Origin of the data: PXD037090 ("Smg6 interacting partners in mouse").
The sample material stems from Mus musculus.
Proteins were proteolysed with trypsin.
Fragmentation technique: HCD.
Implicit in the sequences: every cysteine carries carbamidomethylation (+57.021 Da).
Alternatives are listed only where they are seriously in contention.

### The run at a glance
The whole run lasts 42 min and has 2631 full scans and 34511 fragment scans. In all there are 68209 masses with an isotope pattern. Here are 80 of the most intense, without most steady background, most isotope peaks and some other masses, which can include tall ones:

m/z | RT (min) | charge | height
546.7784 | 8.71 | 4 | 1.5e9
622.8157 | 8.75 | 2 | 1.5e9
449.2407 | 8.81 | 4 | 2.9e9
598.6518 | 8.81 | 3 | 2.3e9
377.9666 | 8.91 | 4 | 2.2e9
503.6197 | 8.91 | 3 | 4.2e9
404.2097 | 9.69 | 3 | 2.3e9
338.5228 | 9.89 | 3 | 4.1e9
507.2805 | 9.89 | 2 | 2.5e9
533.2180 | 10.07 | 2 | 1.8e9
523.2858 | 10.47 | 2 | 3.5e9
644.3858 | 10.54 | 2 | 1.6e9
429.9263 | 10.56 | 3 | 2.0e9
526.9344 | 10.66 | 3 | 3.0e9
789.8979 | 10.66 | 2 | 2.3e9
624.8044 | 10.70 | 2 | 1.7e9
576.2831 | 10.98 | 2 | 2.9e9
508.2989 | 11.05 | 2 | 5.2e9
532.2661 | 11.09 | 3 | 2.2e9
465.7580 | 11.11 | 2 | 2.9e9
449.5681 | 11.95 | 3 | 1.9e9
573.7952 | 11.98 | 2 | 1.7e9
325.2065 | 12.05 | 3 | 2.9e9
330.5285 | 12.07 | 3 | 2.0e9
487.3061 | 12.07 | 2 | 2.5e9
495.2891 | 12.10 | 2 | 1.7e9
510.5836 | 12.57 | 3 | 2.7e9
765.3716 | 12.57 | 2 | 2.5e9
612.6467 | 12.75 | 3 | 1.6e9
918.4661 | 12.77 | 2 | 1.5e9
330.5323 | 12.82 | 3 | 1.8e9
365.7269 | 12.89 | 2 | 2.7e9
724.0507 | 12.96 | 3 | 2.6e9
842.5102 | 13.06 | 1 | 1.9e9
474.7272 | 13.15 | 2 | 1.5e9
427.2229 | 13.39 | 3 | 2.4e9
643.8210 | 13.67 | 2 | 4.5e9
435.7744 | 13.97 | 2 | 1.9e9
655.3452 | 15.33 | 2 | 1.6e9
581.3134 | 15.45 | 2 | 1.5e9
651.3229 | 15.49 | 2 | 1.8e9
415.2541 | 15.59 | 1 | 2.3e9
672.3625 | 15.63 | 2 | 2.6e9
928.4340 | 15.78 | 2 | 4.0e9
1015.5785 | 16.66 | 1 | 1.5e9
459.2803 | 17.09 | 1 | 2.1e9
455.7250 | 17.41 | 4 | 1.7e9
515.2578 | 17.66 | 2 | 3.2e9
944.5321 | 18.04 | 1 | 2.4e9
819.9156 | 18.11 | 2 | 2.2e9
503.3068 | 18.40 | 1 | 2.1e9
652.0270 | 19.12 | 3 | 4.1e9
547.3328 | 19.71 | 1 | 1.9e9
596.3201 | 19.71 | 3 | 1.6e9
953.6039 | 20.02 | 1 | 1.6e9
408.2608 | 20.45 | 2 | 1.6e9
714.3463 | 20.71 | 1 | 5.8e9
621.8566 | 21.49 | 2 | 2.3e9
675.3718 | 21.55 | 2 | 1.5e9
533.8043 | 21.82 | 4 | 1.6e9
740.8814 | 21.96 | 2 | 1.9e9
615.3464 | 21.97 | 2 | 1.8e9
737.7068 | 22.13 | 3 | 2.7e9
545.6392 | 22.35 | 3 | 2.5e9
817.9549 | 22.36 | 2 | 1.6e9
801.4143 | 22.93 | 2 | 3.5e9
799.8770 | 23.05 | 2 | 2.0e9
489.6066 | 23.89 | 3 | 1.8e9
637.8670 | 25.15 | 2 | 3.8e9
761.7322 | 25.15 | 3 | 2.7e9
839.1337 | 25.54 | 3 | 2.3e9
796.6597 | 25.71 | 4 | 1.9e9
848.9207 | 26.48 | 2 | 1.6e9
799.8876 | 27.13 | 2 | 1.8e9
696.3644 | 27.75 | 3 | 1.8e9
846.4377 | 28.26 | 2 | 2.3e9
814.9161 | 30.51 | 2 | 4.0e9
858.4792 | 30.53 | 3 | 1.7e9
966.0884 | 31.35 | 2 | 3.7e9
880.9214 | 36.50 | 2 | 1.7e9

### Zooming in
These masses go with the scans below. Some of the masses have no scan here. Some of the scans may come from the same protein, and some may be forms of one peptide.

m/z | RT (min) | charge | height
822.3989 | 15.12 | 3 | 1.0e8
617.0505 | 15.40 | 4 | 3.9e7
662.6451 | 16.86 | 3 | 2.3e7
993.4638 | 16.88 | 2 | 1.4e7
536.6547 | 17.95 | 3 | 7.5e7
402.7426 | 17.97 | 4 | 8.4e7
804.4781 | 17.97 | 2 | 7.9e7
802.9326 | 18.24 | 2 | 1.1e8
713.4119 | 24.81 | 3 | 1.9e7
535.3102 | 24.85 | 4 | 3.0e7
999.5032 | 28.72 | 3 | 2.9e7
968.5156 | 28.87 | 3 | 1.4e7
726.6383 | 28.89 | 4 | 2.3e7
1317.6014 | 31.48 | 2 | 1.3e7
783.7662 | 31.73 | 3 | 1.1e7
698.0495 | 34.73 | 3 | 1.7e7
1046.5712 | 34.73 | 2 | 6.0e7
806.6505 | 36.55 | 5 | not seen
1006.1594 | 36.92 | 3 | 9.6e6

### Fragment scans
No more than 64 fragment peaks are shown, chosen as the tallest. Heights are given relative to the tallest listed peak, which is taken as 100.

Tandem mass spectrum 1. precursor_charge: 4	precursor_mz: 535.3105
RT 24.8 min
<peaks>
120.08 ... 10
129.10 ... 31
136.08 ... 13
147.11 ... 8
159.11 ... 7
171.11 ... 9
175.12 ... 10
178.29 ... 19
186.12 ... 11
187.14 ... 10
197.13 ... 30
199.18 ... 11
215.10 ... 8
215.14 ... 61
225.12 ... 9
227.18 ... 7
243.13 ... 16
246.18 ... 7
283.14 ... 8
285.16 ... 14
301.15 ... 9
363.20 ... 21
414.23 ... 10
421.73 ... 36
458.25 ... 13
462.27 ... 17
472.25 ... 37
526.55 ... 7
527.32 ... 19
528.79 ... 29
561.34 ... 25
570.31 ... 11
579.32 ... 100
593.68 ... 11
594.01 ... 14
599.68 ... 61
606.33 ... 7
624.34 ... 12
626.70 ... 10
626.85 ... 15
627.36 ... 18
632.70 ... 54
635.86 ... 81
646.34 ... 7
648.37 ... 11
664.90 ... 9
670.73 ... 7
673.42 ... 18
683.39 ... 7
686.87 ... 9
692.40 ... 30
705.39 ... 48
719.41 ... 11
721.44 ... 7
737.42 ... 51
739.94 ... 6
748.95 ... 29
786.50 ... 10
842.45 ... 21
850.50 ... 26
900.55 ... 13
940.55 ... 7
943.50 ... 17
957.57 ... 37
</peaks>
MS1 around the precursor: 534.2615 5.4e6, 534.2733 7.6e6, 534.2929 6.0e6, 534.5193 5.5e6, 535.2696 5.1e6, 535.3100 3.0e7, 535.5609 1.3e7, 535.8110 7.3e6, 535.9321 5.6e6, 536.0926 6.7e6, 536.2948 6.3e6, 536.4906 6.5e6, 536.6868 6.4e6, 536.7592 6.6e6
Fragment matches: 175.12 (y1), 363.20 (y3), 462.27 (y4), 561.34 (y5), 648.37 (y6), 705.39 (y7), 842.45 (y8), 421.73 (y8^2+), 943.50 (y9), 472.25 (y9^2+), 528.79 (y10^2+), 579.32 (y11^2+), 635.86 (y12^2+), 692.40 (y13^2+), 748.95 (y14^2+), 599.68 (y17^3+), 632.70 (y18^3+), 243.13 (b2), 570.31 (y11-H2O^2+), 626.85 (y12-H2O^2+), 683.39 (y13-H2O^2+), 739.94 (y14-H2O^2+), 225.12 (b2-H2O), 624.34 (b6-H2O), 737.42 (b7-H2O), 850.50 (b8-H2O), 215.14 (a2), 186.12 (int(GK)), 199.18 (int(LI-CO)), 215.10 (int(VD)), 227.18 (int(LI)), 301.15 (int(DGK)), 414.23 (int(DGKL))
Call: ELVDGKLILTLTHGSVVSTR (99%)
From: Fatty acid-binding protein, heart (Fabp3, P11404)

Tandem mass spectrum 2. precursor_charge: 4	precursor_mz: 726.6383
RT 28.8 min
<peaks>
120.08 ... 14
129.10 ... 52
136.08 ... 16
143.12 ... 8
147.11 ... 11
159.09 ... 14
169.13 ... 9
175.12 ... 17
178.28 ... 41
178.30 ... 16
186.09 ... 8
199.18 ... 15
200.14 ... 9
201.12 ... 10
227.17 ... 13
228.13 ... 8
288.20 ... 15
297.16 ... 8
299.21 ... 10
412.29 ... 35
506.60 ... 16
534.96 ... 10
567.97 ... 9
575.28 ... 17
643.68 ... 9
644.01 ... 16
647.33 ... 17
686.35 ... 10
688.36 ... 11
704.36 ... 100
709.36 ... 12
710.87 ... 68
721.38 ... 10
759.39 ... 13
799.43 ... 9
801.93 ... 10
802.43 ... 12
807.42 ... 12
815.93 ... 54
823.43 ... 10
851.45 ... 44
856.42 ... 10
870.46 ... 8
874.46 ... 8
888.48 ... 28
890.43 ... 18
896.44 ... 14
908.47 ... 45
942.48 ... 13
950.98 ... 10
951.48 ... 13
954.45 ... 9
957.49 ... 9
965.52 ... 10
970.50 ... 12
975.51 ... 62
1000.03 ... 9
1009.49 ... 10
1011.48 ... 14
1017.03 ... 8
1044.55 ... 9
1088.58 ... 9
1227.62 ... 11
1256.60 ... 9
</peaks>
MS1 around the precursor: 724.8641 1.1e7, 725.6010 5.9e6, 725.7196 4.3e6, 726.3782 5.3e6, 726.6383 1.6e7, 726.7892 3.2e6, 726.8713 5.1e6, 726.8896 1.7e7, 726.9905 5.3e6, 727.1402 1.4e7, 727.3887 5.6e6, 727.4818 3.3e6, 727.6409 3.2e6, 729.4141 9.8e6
Fragment matches: 175.12 (y1), 288.20 (y2), 647.33 (y5), 704.36 (y6), 888.48 (y8), 975.51 (y9), 299.21 (b3), 412.29 (b4), 710.87 (b14^2+), 759.39 (b15^2+), 506.60 (b15^3+), 815.93 (b16^2+), 851.45 (b17^2+), 567.97 (b17^3+), 908.47 (b18^2+), 643.68 (b19^3+), 686.35 (y6-H2O), 799.43 (y7-H2O), 870.46 (y8-H2O), 957.49 (y9-H2O), 807.42 (b16-NH3^2+), 1000.03 (b20-NH3^2+), 143.12 (a2), 186.09 (int(AN)), 200.14 (int(NL-CO)), 201.12 (int(LS)), 228.13 (int(NL)), 644.01 (b19^3+ isotope)
Call: GLKIPGLEHASMEGPIANLSALGTEELR (90%)
From: Cilia- and flagella-associated protein 36 (Cfap36, Q8C6E0)

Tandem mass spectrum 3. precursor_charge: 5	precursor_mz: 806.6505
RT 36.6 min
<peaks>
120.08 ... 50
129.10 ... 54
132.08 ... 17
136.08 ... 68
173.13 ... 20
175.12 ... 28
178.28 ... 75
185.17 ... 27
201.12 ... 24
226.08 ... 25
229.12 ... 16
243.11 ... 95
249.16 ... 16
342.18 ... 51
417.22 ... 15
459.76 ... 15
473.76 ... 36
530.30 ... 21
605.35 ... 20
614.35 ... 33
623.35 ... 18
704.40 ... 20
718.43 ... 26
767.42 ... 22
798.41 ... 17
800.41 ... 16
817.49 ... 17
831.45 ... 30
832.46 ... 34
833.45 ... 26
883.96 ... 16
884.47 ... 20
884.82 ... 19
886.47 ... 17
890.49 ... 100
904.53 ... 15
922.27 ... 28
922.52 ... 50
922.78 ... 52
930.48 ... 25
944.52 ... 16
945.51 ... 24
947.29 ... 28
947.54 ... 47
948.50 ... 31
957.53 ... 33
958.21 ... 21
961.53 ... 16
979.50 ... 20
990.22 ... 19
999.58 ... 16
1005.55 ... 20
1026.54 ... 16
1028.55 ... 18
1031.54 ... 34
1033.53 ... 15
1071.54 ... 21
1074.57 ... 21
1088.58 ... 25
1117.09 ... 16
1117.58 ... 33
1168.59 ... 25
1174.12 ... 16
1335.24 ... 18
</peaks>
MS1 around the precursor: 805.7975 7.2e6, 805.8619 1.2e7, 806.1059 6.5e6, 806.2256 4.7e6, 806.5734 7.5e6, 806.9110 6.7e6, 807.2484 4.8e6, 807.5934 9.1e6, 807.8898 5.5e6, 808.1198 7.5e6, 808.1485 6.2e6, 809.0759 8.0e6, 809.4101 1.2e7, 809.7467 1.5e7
Fragment matches: 175.12 (y1), 767.42 (y7), 930.48 (y8), 1031.54 (y9), 1168.59 (y10), 883.96 (y16^2+), 948.50 (y17^2+), 1117.09 (y20^2+), 1335.24 (y24^2+), 890.49 (y24^3+), 990.22 (y27^3+), 243.11 (b2), 342.18 (b3), 833.45 (b7), 417.22 (b7^2+), 473.76 (b8^2+), 530.30 (b9^2+), 623.35 (b11^2+), 999.58 (b27^3+), 226.08 (b2-NH3), 614.35 (b11-H2O^2+), 605.35 (int(PKEHL)), 718.43 (int(PKEHLL)), 136.08 (imm Y), 1117.58 (y20^2+ isotope)
Call: NQVPKEHLLVSIPLLISHLEAESIVVHTYAAHALER picked at isotope +2 (90%)
From: Exportin-2 (Cse1l, Q9ERK4)

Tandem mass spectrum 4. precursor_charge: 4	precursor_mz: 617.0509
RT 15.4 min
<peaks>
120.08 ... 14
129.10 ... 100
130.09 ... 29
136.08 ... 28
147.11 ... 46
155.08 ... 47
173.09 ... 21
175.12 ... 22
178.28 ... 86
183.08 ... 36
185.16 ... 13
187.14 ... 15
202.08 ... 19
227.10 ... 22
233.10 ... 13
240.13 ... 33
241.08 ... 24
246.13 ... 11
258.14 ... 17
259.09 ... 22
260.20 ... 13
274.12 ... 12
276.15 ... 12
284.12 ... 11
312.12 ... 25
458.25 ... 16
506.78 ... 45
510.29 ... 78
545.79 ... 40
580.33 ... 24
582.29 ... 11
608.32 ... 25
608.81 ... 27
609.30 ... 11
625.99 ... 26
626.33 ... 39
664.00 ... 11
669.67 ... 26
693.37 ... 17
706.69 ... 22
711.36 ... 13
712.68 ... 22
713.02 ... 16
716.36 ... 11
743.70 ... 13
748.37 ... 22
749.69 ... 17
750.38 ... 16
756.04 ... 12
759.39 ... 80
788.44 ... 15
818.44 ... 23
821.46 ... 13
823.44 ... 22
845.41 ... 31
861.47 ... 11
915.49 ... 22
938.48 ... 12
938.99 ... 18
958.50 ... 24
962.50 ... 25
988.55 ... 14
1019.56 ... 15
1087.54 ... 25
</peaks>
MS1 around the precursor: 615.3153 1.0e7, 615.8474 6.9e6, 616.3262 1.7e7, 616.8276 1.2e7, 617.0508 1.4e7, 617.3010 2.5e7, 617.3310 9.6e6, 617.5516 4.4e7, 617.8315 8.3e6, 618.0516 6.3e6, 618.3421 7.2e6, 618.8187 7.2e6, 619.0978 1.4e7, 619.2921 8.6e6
Fragment matches: 147.11 (y1), 260.20 (y2), 187.14 (y3^2+), 988.55 (y8), 759.39 (y13^2+), 823.44 (y14^2+), 938.48 (y16^2+), 625.99 (y16^3+), 669.67 (y17^3+), 712.68 (y18^3+), 129.10 (y1-H2O), 130.09 (y1-NH3), 750.38 (y13-H2O^2+), 183.08 (b2-H2O), 312.12 (b3-H2O), 173.09 (a2), 626.33 (y16^3+ isotope), 938.99 (y16^2+ isotope)
Call: EAEEMTEKPEMTAEEKQTLLK (90%)
From: Cilia- and flagella-associated protein 36 (Cfap36, Q8C6E0)

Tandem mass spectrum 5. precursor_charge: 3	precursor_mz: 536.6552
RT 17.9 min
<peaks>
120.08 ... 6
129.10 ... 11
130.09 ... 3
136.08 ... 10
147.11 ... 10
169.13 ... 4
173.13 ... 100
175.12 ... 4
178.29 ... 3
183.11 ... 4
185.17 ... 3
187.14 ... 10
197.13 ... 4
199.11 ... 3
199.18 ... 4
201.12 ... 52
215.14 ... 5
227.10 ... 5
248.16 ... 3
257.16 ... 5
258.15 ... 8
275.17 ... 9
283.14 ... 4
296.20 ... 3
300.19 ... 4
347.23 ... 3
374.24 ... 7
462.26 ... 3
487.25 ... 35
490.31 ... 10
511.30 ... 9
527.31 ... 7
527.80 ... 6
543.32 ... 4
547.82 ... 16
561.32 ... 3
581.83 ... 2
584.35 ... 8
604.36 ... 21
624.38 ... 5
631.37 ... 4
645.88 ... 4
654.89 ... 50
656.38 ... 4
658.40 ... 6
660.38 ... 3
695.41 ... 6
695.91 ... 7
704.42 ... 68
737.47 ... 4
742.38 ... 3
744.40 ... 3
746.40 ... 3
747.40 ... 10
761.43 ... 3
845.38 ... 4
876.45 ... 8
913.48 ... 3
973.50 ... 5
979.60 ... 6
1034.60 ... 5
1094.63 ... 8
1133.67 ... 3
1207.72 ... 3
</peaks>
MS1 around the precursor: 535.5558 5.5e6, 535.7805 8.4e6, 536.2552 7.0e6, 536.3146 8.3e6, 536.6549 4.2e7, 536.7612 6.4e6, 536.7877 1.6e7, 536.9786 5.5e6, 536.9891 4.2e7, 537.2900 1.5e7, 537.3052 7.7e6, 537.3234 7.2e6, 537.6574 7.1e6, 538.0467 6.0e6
Fragment matches: 147.11 (y1), 275.17 (y2), 374.24 (y3), 511.30 (y4), 624.38 (y5), 737.47 (y6), 979.60 (y9), 490.31 (y9^2+), 1094.63 (y10), 547.82 (y10^2+), 1207.72 (y11), 604.36 (y11^2+), 654.89 (y12^2+), 704.42 (y13^2+), 201.12 (b2), 300.19 (b3), 129.10 (y1-H2O), 130.09 (y1-NH3), 257.16 (y2-H2O), 258.15 (y2-NH3), 645.88 (y12-H2O^2+), 695.41 (y13-H2O^2+), 695.91 (y13-NH3^2+), 183.11 (b2-H2O), 658.40 (b13-H2O^2+), 173.13 (a2), 187.14 (int(TL-CO)), 197.13 (int(TL-H2O)), 215.14 (int(TL))
Call: SLVTLDGGKLIHVQK (99%)
From: Fatty acid-binding protein, heart (Fabp3, P11404)

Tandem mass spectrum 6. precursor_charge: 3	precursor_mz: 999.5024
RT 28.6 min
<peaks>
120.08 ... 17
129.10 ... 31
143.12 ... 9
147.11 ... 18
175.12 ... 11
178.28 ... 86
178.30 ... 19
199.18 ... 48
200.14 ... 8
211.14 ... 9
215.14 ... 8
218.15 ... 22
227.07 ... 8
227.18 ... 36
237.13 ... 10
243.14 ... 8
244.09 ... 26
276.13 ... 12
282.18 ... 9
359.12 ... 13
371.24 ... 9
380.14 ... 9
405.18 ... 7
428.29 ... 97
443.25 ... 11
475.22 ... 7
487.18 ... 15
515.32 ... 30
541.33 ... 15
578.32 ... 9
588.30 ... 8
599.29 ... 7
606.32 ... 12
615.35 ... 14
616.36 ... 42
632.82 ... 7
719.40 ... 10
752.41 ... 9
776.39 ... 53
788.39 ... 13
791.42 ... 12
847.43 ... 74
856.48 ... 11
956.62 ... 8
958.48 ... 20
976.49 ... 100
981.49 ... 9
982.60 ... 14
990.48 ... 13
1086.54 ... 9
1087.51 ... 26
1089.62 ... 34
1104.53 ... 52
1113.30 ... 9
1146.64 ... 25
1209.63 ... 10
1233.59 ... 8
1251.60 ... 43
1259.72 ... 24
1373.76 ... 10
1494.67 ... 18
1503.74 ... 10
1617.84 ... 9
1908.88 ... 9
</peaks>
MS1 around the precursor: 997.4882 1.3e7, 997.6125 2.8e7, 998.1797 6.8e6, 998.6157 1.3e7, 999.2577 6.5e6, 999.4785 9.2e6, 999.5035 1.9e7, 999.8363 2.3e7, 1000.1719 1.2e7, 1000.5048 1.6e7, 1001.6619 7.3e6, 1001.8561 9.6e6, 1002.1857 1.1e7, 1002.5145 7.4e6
Fragment matches: 147.11 (y1), 218.15 (y2), 428.29 (y4), 515.32 (y5), 616.36 (y6), 776.39 (y7), 847.43 (y8), 1104.53 (y10), 1251.60 (y11), 1494.67 (y13), 227.18 (b2), 443.25 (b4), 606.32 (b5), 719.40 (b6), 1089.62 (b9), 1146.64 (b10), 1259.72 (b11), 1373.76 (b12), 1617.84 (b14), 129.10 (y1-H2O), 200.14 (y2-H2O), 1087.51 (y10-NH3), 1233.59 (y11-H2O), 588.30 (b5-H2O), 199.18 (a2), 578.32 (a5), 211.14 (int(PL)), 215.14 (int(LE-CO)), 243.14 (int(LE)), 244.09 (int(NE)), 276.13 (int(QF)), 282.18 (int(PLA)), 359.12 (int(NED)), 380.14 (int(ESY)), 405.18 (int(FQE)), 487.18 (int(NEDQ)), 120.08 (imm F)
Call: LLESYLKEIGINEDQFQEACTSPLAK (99%)
From: Cilia- and flagella-associated protein 36 (Cfap36, Q8C6E0)

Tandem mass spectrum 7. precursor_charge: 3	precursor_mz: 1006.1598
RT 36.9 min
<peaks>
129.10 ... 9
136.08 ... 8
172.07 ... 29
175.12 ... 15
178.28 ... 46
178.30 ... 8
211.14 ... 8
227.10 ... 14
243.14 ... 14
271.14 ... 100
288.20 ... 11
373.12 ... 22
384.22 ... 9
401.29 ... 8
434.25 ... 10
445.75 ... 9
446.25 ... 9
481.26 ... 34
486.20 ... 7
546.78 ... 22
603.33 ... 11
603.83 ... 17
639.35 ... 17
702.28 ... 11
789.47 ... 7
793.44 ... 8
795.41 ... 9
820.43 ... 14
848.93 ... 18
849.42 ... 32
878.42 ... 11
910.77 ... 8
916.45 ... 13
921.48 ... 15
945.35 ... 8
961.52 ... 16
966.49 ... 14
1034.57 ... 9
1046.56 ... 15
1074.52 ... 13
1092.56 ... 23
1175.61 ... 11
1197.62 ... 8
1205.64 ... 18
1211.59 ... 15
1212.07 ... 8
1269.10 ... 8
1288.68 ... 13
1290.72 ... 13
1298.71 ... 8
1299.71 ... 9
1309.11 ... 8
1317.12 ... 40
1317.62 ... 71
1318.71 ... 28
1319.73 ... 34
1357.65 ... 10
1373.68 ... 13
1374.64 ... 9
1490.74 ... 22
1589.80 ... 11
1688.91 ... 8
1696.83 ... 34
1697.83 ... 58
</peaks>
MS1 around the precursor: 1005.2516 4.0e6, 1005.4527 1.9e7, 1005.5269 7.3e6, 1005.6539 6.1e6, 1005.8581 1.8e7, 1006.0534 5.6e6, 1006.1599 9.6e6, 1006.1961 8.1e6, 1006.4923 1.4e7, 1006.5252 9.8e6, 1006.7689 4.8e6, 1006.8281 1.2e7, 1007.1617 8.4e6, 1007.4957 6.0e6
Fragment matches: 175.12 (y1), 288.20 (y2), 401.29 (y3), 789.47 (y6), 1046.56 (y8), 1175.61 (y9), 1288.68 (y10), 1490.74 (y12), 1589.80 (y13), 795.41 (y13^2+), 1688.91 (y14), 966.49 (y17^2+), 1074.52 (y19^2+), 1317.12 (y23^2+), 1373.68 (y24^2+), 172.07 (b2), 271.14 (b3), 384.22 (b4), 243.14 (a3), 373.12 (int(PDC)), 486.20 (int(LPDC)), 702.28 (int(PDCLTD)), 1317.62 (y23^2+ isotope)
Call: NGVLPDCLTDGADVVSDLEQEEMKILR (99%)
From: Cilia- and flagella-associated protein 36 (Cfap36, Q8C6E0)
Likely co-fragmented peptide: RGPGGTLPGPAMLIPELCYLTGLTDKMR (3+, m/z 1005.53): 434.25 (y3), 639.35 (b7), 820.43 (y7), 921.48 (y8), 961.52 (b11), 1034.57 (y9), 1092.56 (b12), 1197.62 (y10), 1205.64 (b13), 1357.65 (y11), 1696.83 (y14)

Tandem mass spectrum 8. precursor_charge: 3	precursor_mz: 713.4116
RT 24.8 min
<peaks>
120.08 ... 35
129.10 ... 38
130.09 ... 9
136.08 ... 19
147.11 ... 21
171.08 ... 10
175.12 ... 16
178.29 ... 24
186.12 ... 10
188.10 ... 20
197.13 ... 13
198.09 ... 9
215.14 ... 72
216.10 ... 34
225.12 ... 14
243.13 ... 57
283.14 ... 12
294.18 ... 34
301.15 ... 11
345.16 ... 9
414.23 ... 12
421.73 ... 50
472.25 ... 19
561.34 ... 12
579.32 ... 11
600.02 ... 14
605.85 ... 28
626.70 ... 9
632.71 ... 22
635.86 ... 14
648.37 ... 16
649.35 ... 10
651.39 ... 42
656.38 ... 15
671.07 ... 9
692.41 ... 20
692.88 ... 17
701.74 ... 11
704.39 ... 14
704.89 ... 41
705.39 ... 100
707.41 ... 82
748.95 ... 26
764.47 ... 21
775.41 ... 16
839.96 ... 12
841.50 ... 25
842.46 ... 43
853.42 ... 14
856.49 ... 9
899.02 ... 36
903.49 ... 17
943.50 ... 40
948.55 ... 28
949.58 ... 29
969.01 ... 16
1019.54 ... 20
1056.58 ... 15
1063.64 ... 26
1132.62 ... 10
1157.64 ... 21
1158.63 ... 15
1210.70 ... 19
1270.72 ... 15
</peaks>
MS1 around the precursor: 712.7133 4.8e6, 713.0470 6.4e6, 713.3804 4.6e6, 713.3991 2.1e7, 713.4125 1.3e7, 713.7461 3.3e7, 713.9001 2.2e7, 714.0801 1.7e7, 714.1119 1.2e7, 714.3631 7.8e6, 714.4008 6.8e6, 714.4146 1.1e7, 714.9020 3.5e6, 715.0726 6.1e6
The same neutral mass as scan 1, at another charge and at about the same time. The peaks in common include that scan's y8^2+, y9, y9^2+, y11^2+, y12^2+, y13^2+, y14^2+ and y18^3+.
Fragment matches: 175.12 (y1), 561.34 (y5), 648.37 (y6), 705.39 (y7), 842.46 (y8), 421.73 (y8^2+), 943.50 (y9), 472.25 (y9^2+), 1056.58 (y10), 1157.64 (y11), 579.32 (y11^2+), 1270.72 (y12), 635.86 (y12^2+), 692.41 (y13^2+), 748.95 (y14^2+), 841.50 (y16^2+), 899.02 (y17^2+), 948.55 (y18^2+), 632.71 (y18^3+), 243.13 (b2), 225.12 (b2-H2O), 215.14 (a2), 707.41 (precursor-H2O^3+), 186.12 (int(GK)), 301.15 (int(DGK)), 414.23 (int(DGKL))
Call: ELVDGKLILTLTHGSVVSTR (99%)
From: Fatty acid-binding protein, heart (Fabp3, P11404)

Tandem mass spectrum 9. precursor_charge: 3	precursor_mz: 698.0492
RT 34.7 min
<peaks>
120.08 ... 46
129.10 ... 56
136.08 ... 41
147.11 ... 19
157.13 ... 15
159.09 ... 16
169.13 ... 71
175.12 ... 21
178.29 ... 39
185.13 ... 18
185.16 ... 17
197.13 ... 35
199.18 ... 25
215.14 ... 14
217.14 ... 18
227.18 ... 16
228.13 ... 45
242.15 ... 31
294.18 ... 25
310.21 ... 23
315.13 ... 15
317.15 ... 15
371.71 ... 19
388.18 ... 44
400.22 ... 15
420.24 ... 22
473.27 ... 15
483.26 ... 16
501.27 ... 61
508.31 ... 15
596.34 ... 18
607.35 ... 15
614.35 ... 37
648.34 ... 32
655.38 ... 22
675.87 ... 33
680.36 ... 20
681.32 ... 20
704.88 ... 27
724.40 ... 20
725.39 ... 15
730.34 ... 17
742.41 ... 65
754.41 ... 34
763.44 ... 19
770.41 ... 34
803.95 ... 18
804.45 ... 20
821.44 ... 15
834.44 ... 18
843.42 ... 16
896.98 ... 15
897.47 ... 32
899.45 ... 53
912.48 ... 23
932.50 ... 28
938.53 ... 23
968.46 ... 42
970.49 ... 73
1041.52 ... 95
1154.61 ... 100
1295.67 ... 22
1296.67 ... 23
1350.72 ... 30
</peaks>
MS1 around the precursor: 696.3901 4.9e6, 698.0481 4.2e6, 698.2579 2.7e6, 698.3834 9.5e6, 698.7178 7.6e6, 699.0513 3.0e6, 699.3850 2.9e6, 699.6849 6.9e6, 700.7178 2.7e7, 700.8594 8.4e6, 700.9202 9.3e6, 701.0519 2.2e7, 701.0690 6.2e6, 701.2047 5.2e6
Fragment matches: 147.11 (y1), 294.18 (y2), 508.31 (y4), 655.38 (y5), 770.41 (y6), 899.45 (y7), 970.49 (y8), 1041.52 (y9), 1154.61 (y10), 1350.72 (y12), 675.87 (y12^2+), 317.15 (b3), 388.18 (b4), 501.27 (b5), 614.35 (b6), 742.41 (b7), 938.53 (b9), 129.10 (y1-H2O), 483.26 (b5-H2O), 596.34 (b6-H2O), 724.40 (b7-H2O), 725.39 (b7-NH3), 821.44 (b8-H2O), 473.27 (a5), 157.13 (int(AI-CO)), 169.13 (int(PV-CO)), 185.13 (int(AI)), 197.13 (int(PV)), 199.18 (int(IL-CO)), 215.14 (int(TI)), 227.18 (int(IL)), 242.15 (int(LQ)), 310.21 (int(PVL)), 400.22 (int(SQAI)), 120.08 (imm F)
Call: TSQAILQPVLAAEDFTIFK (99%)
From: Cilia- and flagella-associated protein 36 (Cfap36, Q8C6E0)

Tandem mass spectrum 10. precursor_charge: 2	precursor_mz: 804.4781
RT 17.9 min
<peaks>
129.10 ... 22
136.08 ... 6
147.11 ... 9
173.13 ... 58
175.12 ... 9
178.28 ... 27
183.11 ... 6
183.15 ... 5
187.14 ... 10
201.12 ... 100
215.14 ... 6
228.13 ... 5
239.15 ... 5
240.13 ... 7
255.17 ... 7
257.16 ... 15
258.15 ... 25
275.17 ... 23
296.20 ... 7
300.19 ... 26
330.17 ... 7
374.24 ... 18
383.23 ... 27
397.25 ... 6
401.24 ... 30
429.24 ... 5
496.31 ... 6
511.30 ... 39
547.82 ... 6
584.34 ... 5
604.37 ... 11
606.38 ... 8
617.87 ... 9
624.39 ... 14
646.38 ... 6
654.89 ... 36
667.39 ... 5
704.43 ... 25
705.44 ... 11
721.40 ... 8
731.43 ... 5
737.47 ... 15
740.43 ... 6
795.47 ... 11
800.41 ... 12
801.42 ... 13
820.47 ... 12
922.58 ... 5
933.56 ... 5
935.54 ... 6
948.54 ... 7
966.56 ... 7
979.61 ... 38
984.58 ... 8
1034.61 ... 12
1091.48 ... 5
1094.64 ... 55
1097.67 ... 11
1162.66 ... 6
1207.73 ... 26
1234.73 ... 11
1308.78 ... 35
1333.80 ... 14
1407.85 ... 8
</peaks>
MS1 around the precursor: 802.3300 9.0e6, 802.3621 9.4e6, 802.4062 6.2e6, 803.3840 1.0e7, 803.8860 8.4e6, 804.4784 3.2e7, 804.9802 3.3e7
The same neutral mass as scan 5, at another charge and at about the same time. Shared peaks include scan 5's y6, y9, y10, y10^2+, y11, y11^2+, y12^2+ and y13^2+.
Fragment matches: 147.11 (y1), 275.17 (y2), 374.24 (y3), 511.30 (y4), 624.39 (y5), 737.47 (y6), 922.58 (y8), 979.61 (y9), 1094.64 (y10), 547.82 (y10^2+), 1207.73 (y11), 604.37 (y11^2+), 1308.78 (y12), 654.89 (y12^2+), 1407.85 (y13), 704.43 (y13^2+), 201.12 (b2), 300.19 (b3), 401.24 (b4), 984.58 (b10), 1097.67 (b11), 1234.73 (b12), 617.87 (b12^2+), 1333.80 (b13), 731.43 (b14^2+), 129.10 (y1-H2O), 257.16 (y2-H2O), 258.15 (y2-NH3), 646.38 (y12-NH3^2+), 183.11 (b2-H2O), 383.23 (b4-H2O), 496.31 (b5-H2O), 966.56 (b10-H2O), 173.13 (a2), 795.47 (precursor-H2O^2+), 187.14 (int(TL-CO)), 215.14 (int(TL)), 228.13 (int(VQ)), 330.17 (int(TLD)), 429.24 (int(VTLD))
Call: SLVTLDGGKLIHVQK (99%)
From: Fatty acid-binding protein, heart (Fabp3, P11404)

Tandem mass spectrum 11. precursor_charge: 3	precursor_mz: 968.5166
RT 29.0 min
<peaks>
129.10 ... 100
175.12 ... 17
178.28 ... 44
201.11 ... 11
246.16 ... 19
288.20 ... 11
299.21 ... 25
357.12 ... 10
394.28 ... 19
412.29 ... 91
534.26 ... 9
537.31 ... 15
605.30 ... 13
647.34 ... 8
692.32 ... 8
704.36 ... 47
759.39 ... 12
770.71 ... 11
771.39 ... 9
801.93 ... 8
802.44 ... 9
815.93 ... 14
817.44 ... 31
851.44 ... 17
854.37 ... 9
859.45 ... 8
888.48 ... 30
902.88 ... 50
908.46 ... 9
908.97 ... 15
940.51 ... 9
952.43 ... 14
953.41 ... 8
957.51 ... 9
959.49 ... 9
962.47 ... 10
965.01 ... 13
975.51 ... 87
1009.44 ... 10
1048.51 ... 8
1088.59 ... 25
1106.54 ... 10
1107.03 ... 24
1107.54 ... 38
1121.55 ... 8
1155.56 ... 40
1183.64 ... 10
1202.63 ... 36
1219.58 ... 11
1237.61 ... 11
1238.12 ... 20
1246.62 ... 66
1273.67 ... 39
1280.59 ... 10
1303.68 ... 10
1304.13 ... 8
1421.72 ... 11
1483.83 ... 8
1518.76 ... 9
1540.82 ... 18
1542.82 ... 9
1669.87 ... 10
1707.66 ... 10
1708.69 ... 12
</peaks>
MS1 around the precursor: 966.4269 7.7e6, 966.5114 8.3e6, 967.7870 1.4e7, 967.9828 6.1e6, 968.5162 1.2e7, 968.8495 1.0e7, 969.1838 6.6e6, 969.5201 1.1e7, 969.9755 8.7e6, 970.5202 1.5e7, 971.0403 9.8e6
The same neutral mass as scan 2, at another charge and at about the same time. The peaks in common include that scan's b17^2+, b18^2+, y1, y2, y5, y6, y8 and y9.
Fragment matches: 175.12 (y1), 288.20 (y2), 647.34 (y5), 704.36 (y6), 817.44 (y7), 888.48 (y8), 975.51 (y9), 1088.59 (y10), 1202.63 (y11), 1273.67 (y12), 1483.83 (y14), 1540.82 (y15), 1669.87 (y16), 1048.51 (y20^2+), 1246.62 (y24^2+), 299.21 (b3), 412.29 (b4), 759.39 (b15^2+), 815.93 (b16^2+), 851.44 (b17^2+), 908.46 (b18^2+), 965.01 (b19^2+), 957.51 (y9-H2O), 1237.61 (y24-H2O^2+), 1238.12 (y24-NH3^2+), 394.28 (b4-H2O), 534.26 (int(PGLEH)), 605.30 (int(PGLEHA)), 908.97 (b18^2+ isotope)
Call: GLKIPGLEHASMEGPIANLSALGTEELR (99%)
From: Cilia- and flagella-associated protein 36 (Cfap36, Q8C6E0)

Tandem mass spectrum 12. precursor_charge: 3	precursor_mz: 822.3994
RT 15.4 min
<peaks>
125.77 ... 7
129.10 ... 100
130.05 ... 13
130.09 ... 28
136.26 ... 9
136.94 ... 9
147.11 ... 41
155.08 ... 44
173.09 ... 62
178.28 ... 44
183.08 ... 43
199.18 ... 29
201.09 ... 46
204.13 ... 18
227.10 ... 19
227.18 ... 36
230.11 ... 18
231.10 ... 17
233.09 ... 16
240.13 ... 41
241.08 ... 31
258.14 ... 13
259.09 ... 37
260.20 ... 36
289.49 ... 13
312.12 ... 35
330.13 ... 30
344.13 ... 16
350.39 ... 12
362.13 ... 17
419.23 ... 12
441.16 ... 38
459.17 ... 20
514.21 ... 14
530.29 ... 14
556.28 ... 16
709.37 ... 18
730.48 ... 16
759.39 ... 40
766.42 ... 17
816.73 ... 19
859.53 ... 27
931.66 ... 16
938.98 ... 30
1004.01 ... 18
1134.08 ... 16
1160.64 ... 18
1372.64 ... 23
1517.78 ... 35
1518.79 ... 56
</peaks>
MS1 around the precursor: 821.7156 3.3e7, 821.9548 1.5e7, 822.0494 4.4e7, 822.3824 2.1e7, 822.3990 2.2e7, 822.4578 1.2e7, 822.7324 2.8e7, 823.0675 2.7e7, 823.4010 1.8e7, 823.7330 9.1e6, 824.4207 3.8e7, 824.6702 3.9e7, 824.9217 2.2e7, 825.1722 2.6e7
Same neutral mass as scan 4, at another charge and at about the same time. The peaks in common include scan 4's y1, y2 and y13^2+.
Fragment matches: 147.11 (y1), 260.20 (y2), 730.48 (y6), 859.53 (y7), 1160.64 (y10), 1517.78 (y13), 759.39 (y13^2+), 1004.01 (y17^2+), 201.09 (b2), 330.13 (b3), 459.17 (b4), 129.10 (y1-H2O), 130.09 (y1-NH3), 183.08 (b2-H2O), 312.12 (b3-H2O), 441.16 (b4-H2O), 173.09 (a2), 816.73 (precursor-NH3^3+), 199.18 (int(LL-CO)), 227.10 (int(PE)), 227.18 (int(LL)), 230.11 (int(QT)), 231.10 (int(TE)), 233.09 (int(MT)), 240.13 (int(EK-H2O)), 241.08 (int(EE-H2O)), 258.14 (int(EK)), 259.09 (int(EE)), 344.13 (int(EMT-H2O)), 362.13 (int(EMT)), 1518.79 (y13 isotope)
Call: EAEEMTEKPEMTAEEKQTLLK (90%)
From: Cilia- and flagella-associated protein 36 (Cfap36, Q8C6E0)

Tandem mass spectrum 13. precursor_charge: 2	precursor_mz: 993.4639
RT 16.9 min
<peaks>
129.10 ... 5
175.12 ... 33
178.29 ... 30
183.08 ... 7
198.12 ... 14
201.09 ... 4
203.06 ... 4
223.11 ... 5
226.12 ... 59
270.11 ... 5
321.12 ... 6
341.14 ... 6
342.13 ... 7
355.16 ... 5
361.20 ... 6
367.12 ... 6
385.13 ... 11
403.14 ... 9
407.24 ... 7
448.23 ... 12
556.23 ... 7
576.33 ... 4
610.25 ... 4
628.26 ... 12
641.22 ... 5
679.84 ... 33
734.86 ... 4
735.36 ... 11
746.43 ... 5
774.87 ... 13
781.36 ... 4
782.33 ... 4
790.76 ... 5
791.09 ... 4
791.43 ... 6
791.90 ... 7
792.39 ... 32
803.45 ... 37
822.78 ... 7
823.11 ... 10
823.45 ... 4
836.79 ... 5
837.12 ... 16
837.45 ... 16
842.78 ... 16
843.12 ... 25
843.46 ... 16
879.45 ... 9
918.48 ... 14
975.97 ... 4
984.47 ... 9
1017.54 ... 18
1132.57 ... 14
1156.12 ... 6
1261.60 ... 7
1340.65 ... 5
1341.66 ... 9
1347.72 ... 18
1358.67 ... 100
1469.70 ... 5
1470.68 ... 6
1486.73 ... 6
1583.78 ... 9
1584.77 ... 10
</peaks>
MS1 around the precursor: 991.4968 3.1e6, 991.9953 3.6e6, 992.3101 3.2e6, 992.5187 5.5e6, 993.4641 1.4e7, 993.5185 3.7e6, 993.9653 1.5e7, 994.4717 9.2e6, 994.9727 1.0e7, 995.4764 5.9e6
Fragment matches: 175.12 (y1), 361.20 (y2), 448.23 (y3), 576.33 (y4), 746.43 (y6), 803.45 (y7), 918.48 (y8), 1017.54 (y9), 1132.57 (y10), 1261.60 (y11), 1358.67 (y12), 679.84 (y12^2+), 1486.73 (y13), 1583.78 (y14), 792.39 (y14^2+), 201.09 (b2), 403.14 (b4), 628.26 (b6), 1340.65 (y12-H2O), 1341.66 (y12-NH3), 1469.70 (y13-NH3), 734.86 (y13-H2O^2+), 735.36 (y13-NH3^2+), 183.08 (b2-H2O), 270.11 (b3-H2O), 385.13 (b4-H2O), 610.25 (b6-H2O), 198.12 (int(PQ-CO)), 203.06 (int(SD)), 226.12 (int(PQ)), 341.14 (int(DPQ)), 342.13 (int(PED)), 355.16 (int(QPE)), 556.23 (int(PEDVD)), 1584.77 (y14 isotope)
Call: EASDPQPEDVDGGLKSWR (99%)
From: F-actin-capping protein subunit alpha-1 (Capza1, P47753)

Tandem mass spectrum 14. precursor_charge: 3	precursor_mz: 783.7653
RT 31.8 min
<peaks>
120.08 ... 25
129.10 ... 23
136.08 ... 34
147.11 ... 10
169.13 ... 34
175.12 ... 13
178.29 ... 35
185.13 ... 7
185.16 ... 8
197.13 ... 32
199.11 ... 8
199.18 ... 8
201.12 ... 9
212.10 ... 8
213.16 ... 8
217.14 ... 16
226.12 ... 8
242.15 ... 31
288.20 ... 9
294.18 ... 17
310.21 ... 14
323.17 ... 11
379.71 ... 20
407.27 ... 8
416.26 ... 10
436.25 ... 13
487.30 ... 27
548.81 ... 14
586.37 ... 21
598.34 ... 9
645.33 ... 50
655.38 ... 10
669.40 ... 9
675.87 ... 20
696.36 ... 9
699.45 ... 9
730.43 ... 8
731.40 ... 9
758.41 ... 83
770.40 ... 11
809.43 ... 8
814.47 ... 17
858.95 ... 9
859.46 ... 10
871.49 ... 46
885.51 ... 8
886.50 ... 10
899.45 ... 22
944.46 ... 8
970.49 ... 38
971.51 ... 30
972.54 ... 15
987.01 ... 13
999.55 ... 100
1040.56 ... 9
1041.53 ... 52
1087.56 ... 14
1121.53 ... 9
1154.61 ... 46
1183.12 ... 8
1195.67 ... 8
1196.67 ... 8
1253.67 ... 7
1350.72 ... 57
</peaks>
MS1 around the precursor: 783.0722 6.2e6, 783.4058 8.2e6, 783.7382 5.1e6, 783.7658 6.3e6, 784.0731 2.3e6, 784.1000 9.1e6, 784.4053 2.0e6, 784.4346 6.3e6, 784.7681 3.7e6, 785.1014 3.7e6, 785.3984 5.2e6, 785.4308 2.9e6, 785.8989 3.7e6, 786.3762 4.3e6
Compared with scan 9, the neutral mass is about 257.15 Da heavier. Recurring here: scan 9's y5, y6, y7, y8, y9, y10, y12 and y12^2+. Moved by the same mass: scan 9's b4 to 645.33 (b6 here), b5 to 758.41 (b7 here), b6 to 871.49 (b8 here), b7 to 999.55 (b9 here), b9 to 1195.67 (b11 here).
Fragment matches: 147.11 (y1), 294.18 (y2), 407.27 (y3), 655.38 (y5), 770.40 (y6), 899.45 (y7), 970.49 (y8), 1041.53 (y9), 1154.61 (y10), 1253.67 (y11), 1350.72 (y12), 675.87 (y12^2+), 645.33 (b6), 323.17 (b6^2+), 758.41 (b7), 379.71 (b7^2+), 871.49 (b8), 436.25 (b8^2+), 999.55 (b9), 548.81 (b10^2+), 1195.67 (b11), 598.34 (b11^2+), 129.10 (y1-H2O), 731.40 (y13-NH3^2+), 169.13 (int(PV-CO)), 185.13 (int(AI)), 185.16 (int(VL-CO)), 197.13 (int(PV)), 213.16 (int(VL)), 226.12 (int(QP)), 242.15 (int(LQ)), 310.21 (int(PVL)), 120.08 (imm F), 1196.67 (b11 isotope)
Call: TRTSQAILQPVLAAEDFTIFK (99%)
From: Cilia- and flagella-associated protein 36 (Cfap36, Q8C6E0)
Likely co-fragmented peptide: MLPTIIADNAGYDSADLVAQLR (3+, m/z 783.07): 175.12 (y1), 288.20 (y2), 416.26 (y3), 487.30 (y4), 586.37 (y5), 669.40 (b6), 699.45 (y6), 885.51 (y8)

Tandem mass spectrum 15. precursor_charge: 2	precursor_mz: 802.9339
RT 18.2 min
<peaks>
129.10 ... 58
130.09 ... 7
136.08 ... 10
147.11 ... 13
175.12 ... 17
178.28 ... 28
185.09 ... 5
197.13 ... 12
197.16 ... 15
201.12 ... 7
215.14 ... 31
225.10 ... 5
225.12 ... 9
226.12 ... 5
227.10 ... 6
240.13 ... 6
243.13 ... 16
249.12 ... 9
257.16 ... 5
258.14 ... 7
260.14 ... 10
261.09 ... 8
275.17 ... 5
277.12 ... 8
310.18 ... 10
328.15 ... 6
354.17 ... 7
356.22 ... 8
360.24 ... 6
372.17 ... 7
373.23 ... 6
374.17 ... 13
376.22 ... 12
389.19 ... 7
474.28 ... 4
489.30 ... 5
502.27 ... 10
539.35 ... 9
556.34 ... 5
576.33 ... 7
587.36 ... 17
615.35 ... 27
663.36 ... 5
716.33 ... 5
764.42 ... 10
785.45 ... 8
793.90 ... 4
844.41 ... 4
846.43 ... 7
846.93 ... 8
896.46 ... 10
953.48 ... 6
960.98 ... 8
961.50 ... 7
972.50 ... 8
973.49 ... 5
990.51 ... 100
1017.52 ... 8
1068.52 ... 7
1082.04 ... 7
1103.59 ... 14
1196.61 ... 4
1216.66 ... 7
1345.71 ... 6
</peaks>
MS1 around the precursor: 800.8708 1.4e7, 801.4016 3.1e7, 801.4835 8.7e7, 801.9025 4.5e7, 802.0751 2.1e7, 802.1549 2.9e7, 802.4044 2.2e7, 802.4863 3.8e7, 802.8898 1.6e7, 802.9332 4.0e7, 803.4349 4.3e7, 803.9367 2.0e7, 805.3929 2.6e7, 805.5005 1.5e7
Fragment matches: 147.11 (y1), 275.17 (y2), 376.22 (y3), 489.30 (y4), 576.33 (y5), 663.36 (y6), 764.42 (y7), 990.51 (y9), 1103.59 (y10), 1216.66 (y11), 1345.71 (y12), 260.14 (b2), 389.19 (b3), 502.27 (b4), 615.35 (b5), 129.10 (y1-H2O), 130.09 (y1-NH3), 257.16 (y2-H2O), 258.14 (y2-NH3), 972.50 (y9-H2O), 973.49 (y9-NH3), 474.28 (a4), 587.36 (a5), 356.22 (int(ELL)), 374.17 (int(MEL))
Call: KMELLPETSSLTQK (99%)
From: Cilia- and flagella-associated protein 36 (Cfap36, Q8C6E0)

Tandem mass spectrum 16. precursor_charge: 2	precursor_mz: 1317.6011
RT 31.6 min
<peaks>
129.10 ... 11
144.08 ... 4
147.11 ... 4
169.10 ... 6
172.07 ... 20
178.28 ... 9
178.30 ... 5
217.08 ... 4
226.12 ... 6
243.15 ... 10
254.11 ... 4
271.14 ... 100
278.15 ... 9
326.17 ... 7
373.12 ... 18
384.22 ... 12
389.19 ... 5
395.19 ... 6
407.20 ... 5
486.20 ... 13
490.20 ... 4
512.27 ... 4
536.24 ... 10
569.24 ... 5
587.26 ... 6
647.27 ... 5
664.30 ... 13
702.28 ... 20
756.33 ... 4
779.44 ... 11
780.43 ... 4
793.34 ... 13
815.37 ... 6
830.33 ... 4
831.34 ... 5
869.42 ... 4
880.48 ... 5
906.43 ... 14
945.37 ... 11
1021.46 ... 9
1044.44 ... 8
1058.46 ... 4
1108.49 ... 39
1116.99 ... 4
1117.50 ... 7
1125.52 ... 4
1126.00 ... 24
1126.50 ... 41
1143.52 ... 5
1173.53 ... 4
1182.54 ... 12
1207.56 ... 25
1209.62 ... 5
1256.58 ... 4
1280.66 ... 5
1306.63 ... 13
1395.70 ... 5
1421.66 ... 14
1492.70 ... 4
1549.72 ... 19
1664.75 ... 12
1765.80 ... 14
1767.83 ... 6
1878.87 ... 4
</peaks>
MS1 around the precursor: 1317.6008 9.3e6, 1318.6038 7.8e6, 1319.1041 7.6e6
Compared with scan 7, the neutral mass is about 382.27 Da lighter. Recurring here: that scan's b2, b3 and b4. Shifted by that mass: scan 7's y6 to 407.20 (y3 here), y8 to 664.30 (y5 here), y9 to 793.34 (y6 here), y10 to 906.43 (y7 here), y12 to 1108.49 (y9 here).
Fragment matches: 147.11 (y1), 278.15 (y2), 407.20 (y3), 536.24 (y4), 664.30 (y5), 793.34 (y6), 906.43 (y7), 1021.46 (y8), 1108.49 (y9), 1207.56 (y10), 1306.63 (y11), 1421.66 (y12), 1492.70 (y13), 1549.72 (y14), 1664.75 (y15), 1765.80 (y16), 1878.87 (y17), 1126.00 (y20^2+), 1182.54 (y21^2+), 172.07 (b2), 271.14 (b3), 384.22 (b4), 756.33 (b7), 869.42 (b8), 129.10 (y1-H2O), 389.19 (y3-H2O), 647.27 (y5-NH3), 1116.99 (y20-H2O^2+), 1117.50 (y20-NH3^2+), 1173.53 (y21-H2O^2+), 254.11 (b3-NH3), 144.08 (a2), 243.15 (a3), 217.08 (int(TD)), 326.17 (int(LPD)), 373.12 (int(PDC)), 486.20 (int(LPDC)), 490.20 (int(DCLT)), 587.26 (int(PDCLT)), 702.28 (int(PDCLTD)), 1126.50 (y20^2+ isotope)
Call: NGVLPDCLTDGADVVSDLEQEEMK (99%)
From: Cilia- and flagella-associated protein 36 (Cfap36, Q8C6E0)

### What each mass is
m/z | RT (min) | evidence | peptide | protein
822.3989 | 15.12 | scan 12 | EAEEMTEKPEMTAEEKQTLLK | Cfap36
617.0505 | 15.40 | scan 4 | EAEEMTEKPEMTAEEKQTLLK | Cfap36
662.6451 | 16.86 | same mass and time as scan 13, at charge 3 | EASDPQPEDVDGGLKSWR | Capza1
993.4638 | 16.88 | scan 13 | EASDPQPEDVDGGLKSWR | Capza1
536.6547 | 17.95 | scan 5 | SLVTLDGGKLIHVQK | Fabp3
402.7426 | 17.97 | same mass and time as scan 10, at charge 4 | SLVTLDGGKLIHVQK | Fabp3
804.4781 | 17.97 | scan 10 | SLVTLDGGKLIHVQK | Fabp3
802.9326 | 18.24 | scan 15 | KMELLPETSSLTQK | Cfap36
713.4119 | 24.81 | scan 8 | ELVDGKLILTLTHGSVVSTR | Fabp3
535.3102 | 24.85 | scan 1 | ELVDGKLILTLTHGSVVSTR | Fabp3
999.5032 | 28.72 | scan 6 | LLESYLKEIGINEDQFQEACTSPLAK | Cfap36
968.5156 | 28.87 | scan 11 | GLKIPGLEHASMEGPIANLSALGTEELR | Cfap36
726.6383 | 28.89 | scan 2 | GLKIPGLEHASMEGPIANLSALGTEELR | Cfap36
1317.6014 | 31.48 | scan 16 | NGVLPDCLTDGADVVSDLEQEEMK | Cfap36
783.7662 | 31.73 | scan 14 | TRTSQAILQPVLAAEDFTIFK | Cfap36
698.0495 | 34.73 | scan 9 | TSQAILQPVLAAEDFTIFK | Cfap36
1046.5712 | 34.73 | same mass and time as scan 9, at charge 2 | TSQAILQPVLAAEDFTIFK | Cfap36
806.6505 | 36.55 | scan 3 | NQVPKEHLLVSIPLLISHLEAESIVVHTYAAHALER picked at isotope +2 | Cse1l
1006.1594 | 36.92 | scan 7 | NGVLPDCLTDGADVVSDLEQEEMKILR | Cfap36

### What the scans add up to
- Scans 1, 5, 8 and 10: 2 peptides of Fatty acid-binding protein, heart (Fabp3, P11404). These scans cover residues 83-97 and 108-127 of its 133 residues.
- Scans 2, 4, 6, 7, 9, 11, 12, 14, 15 and 16: 8 peptides of Cilia- and flagella-associated protein 36 (Cfap36, Q8C6E0). These scans cover residues 64-110, 132-158, 230-271 and 308-328 of its 343 residues.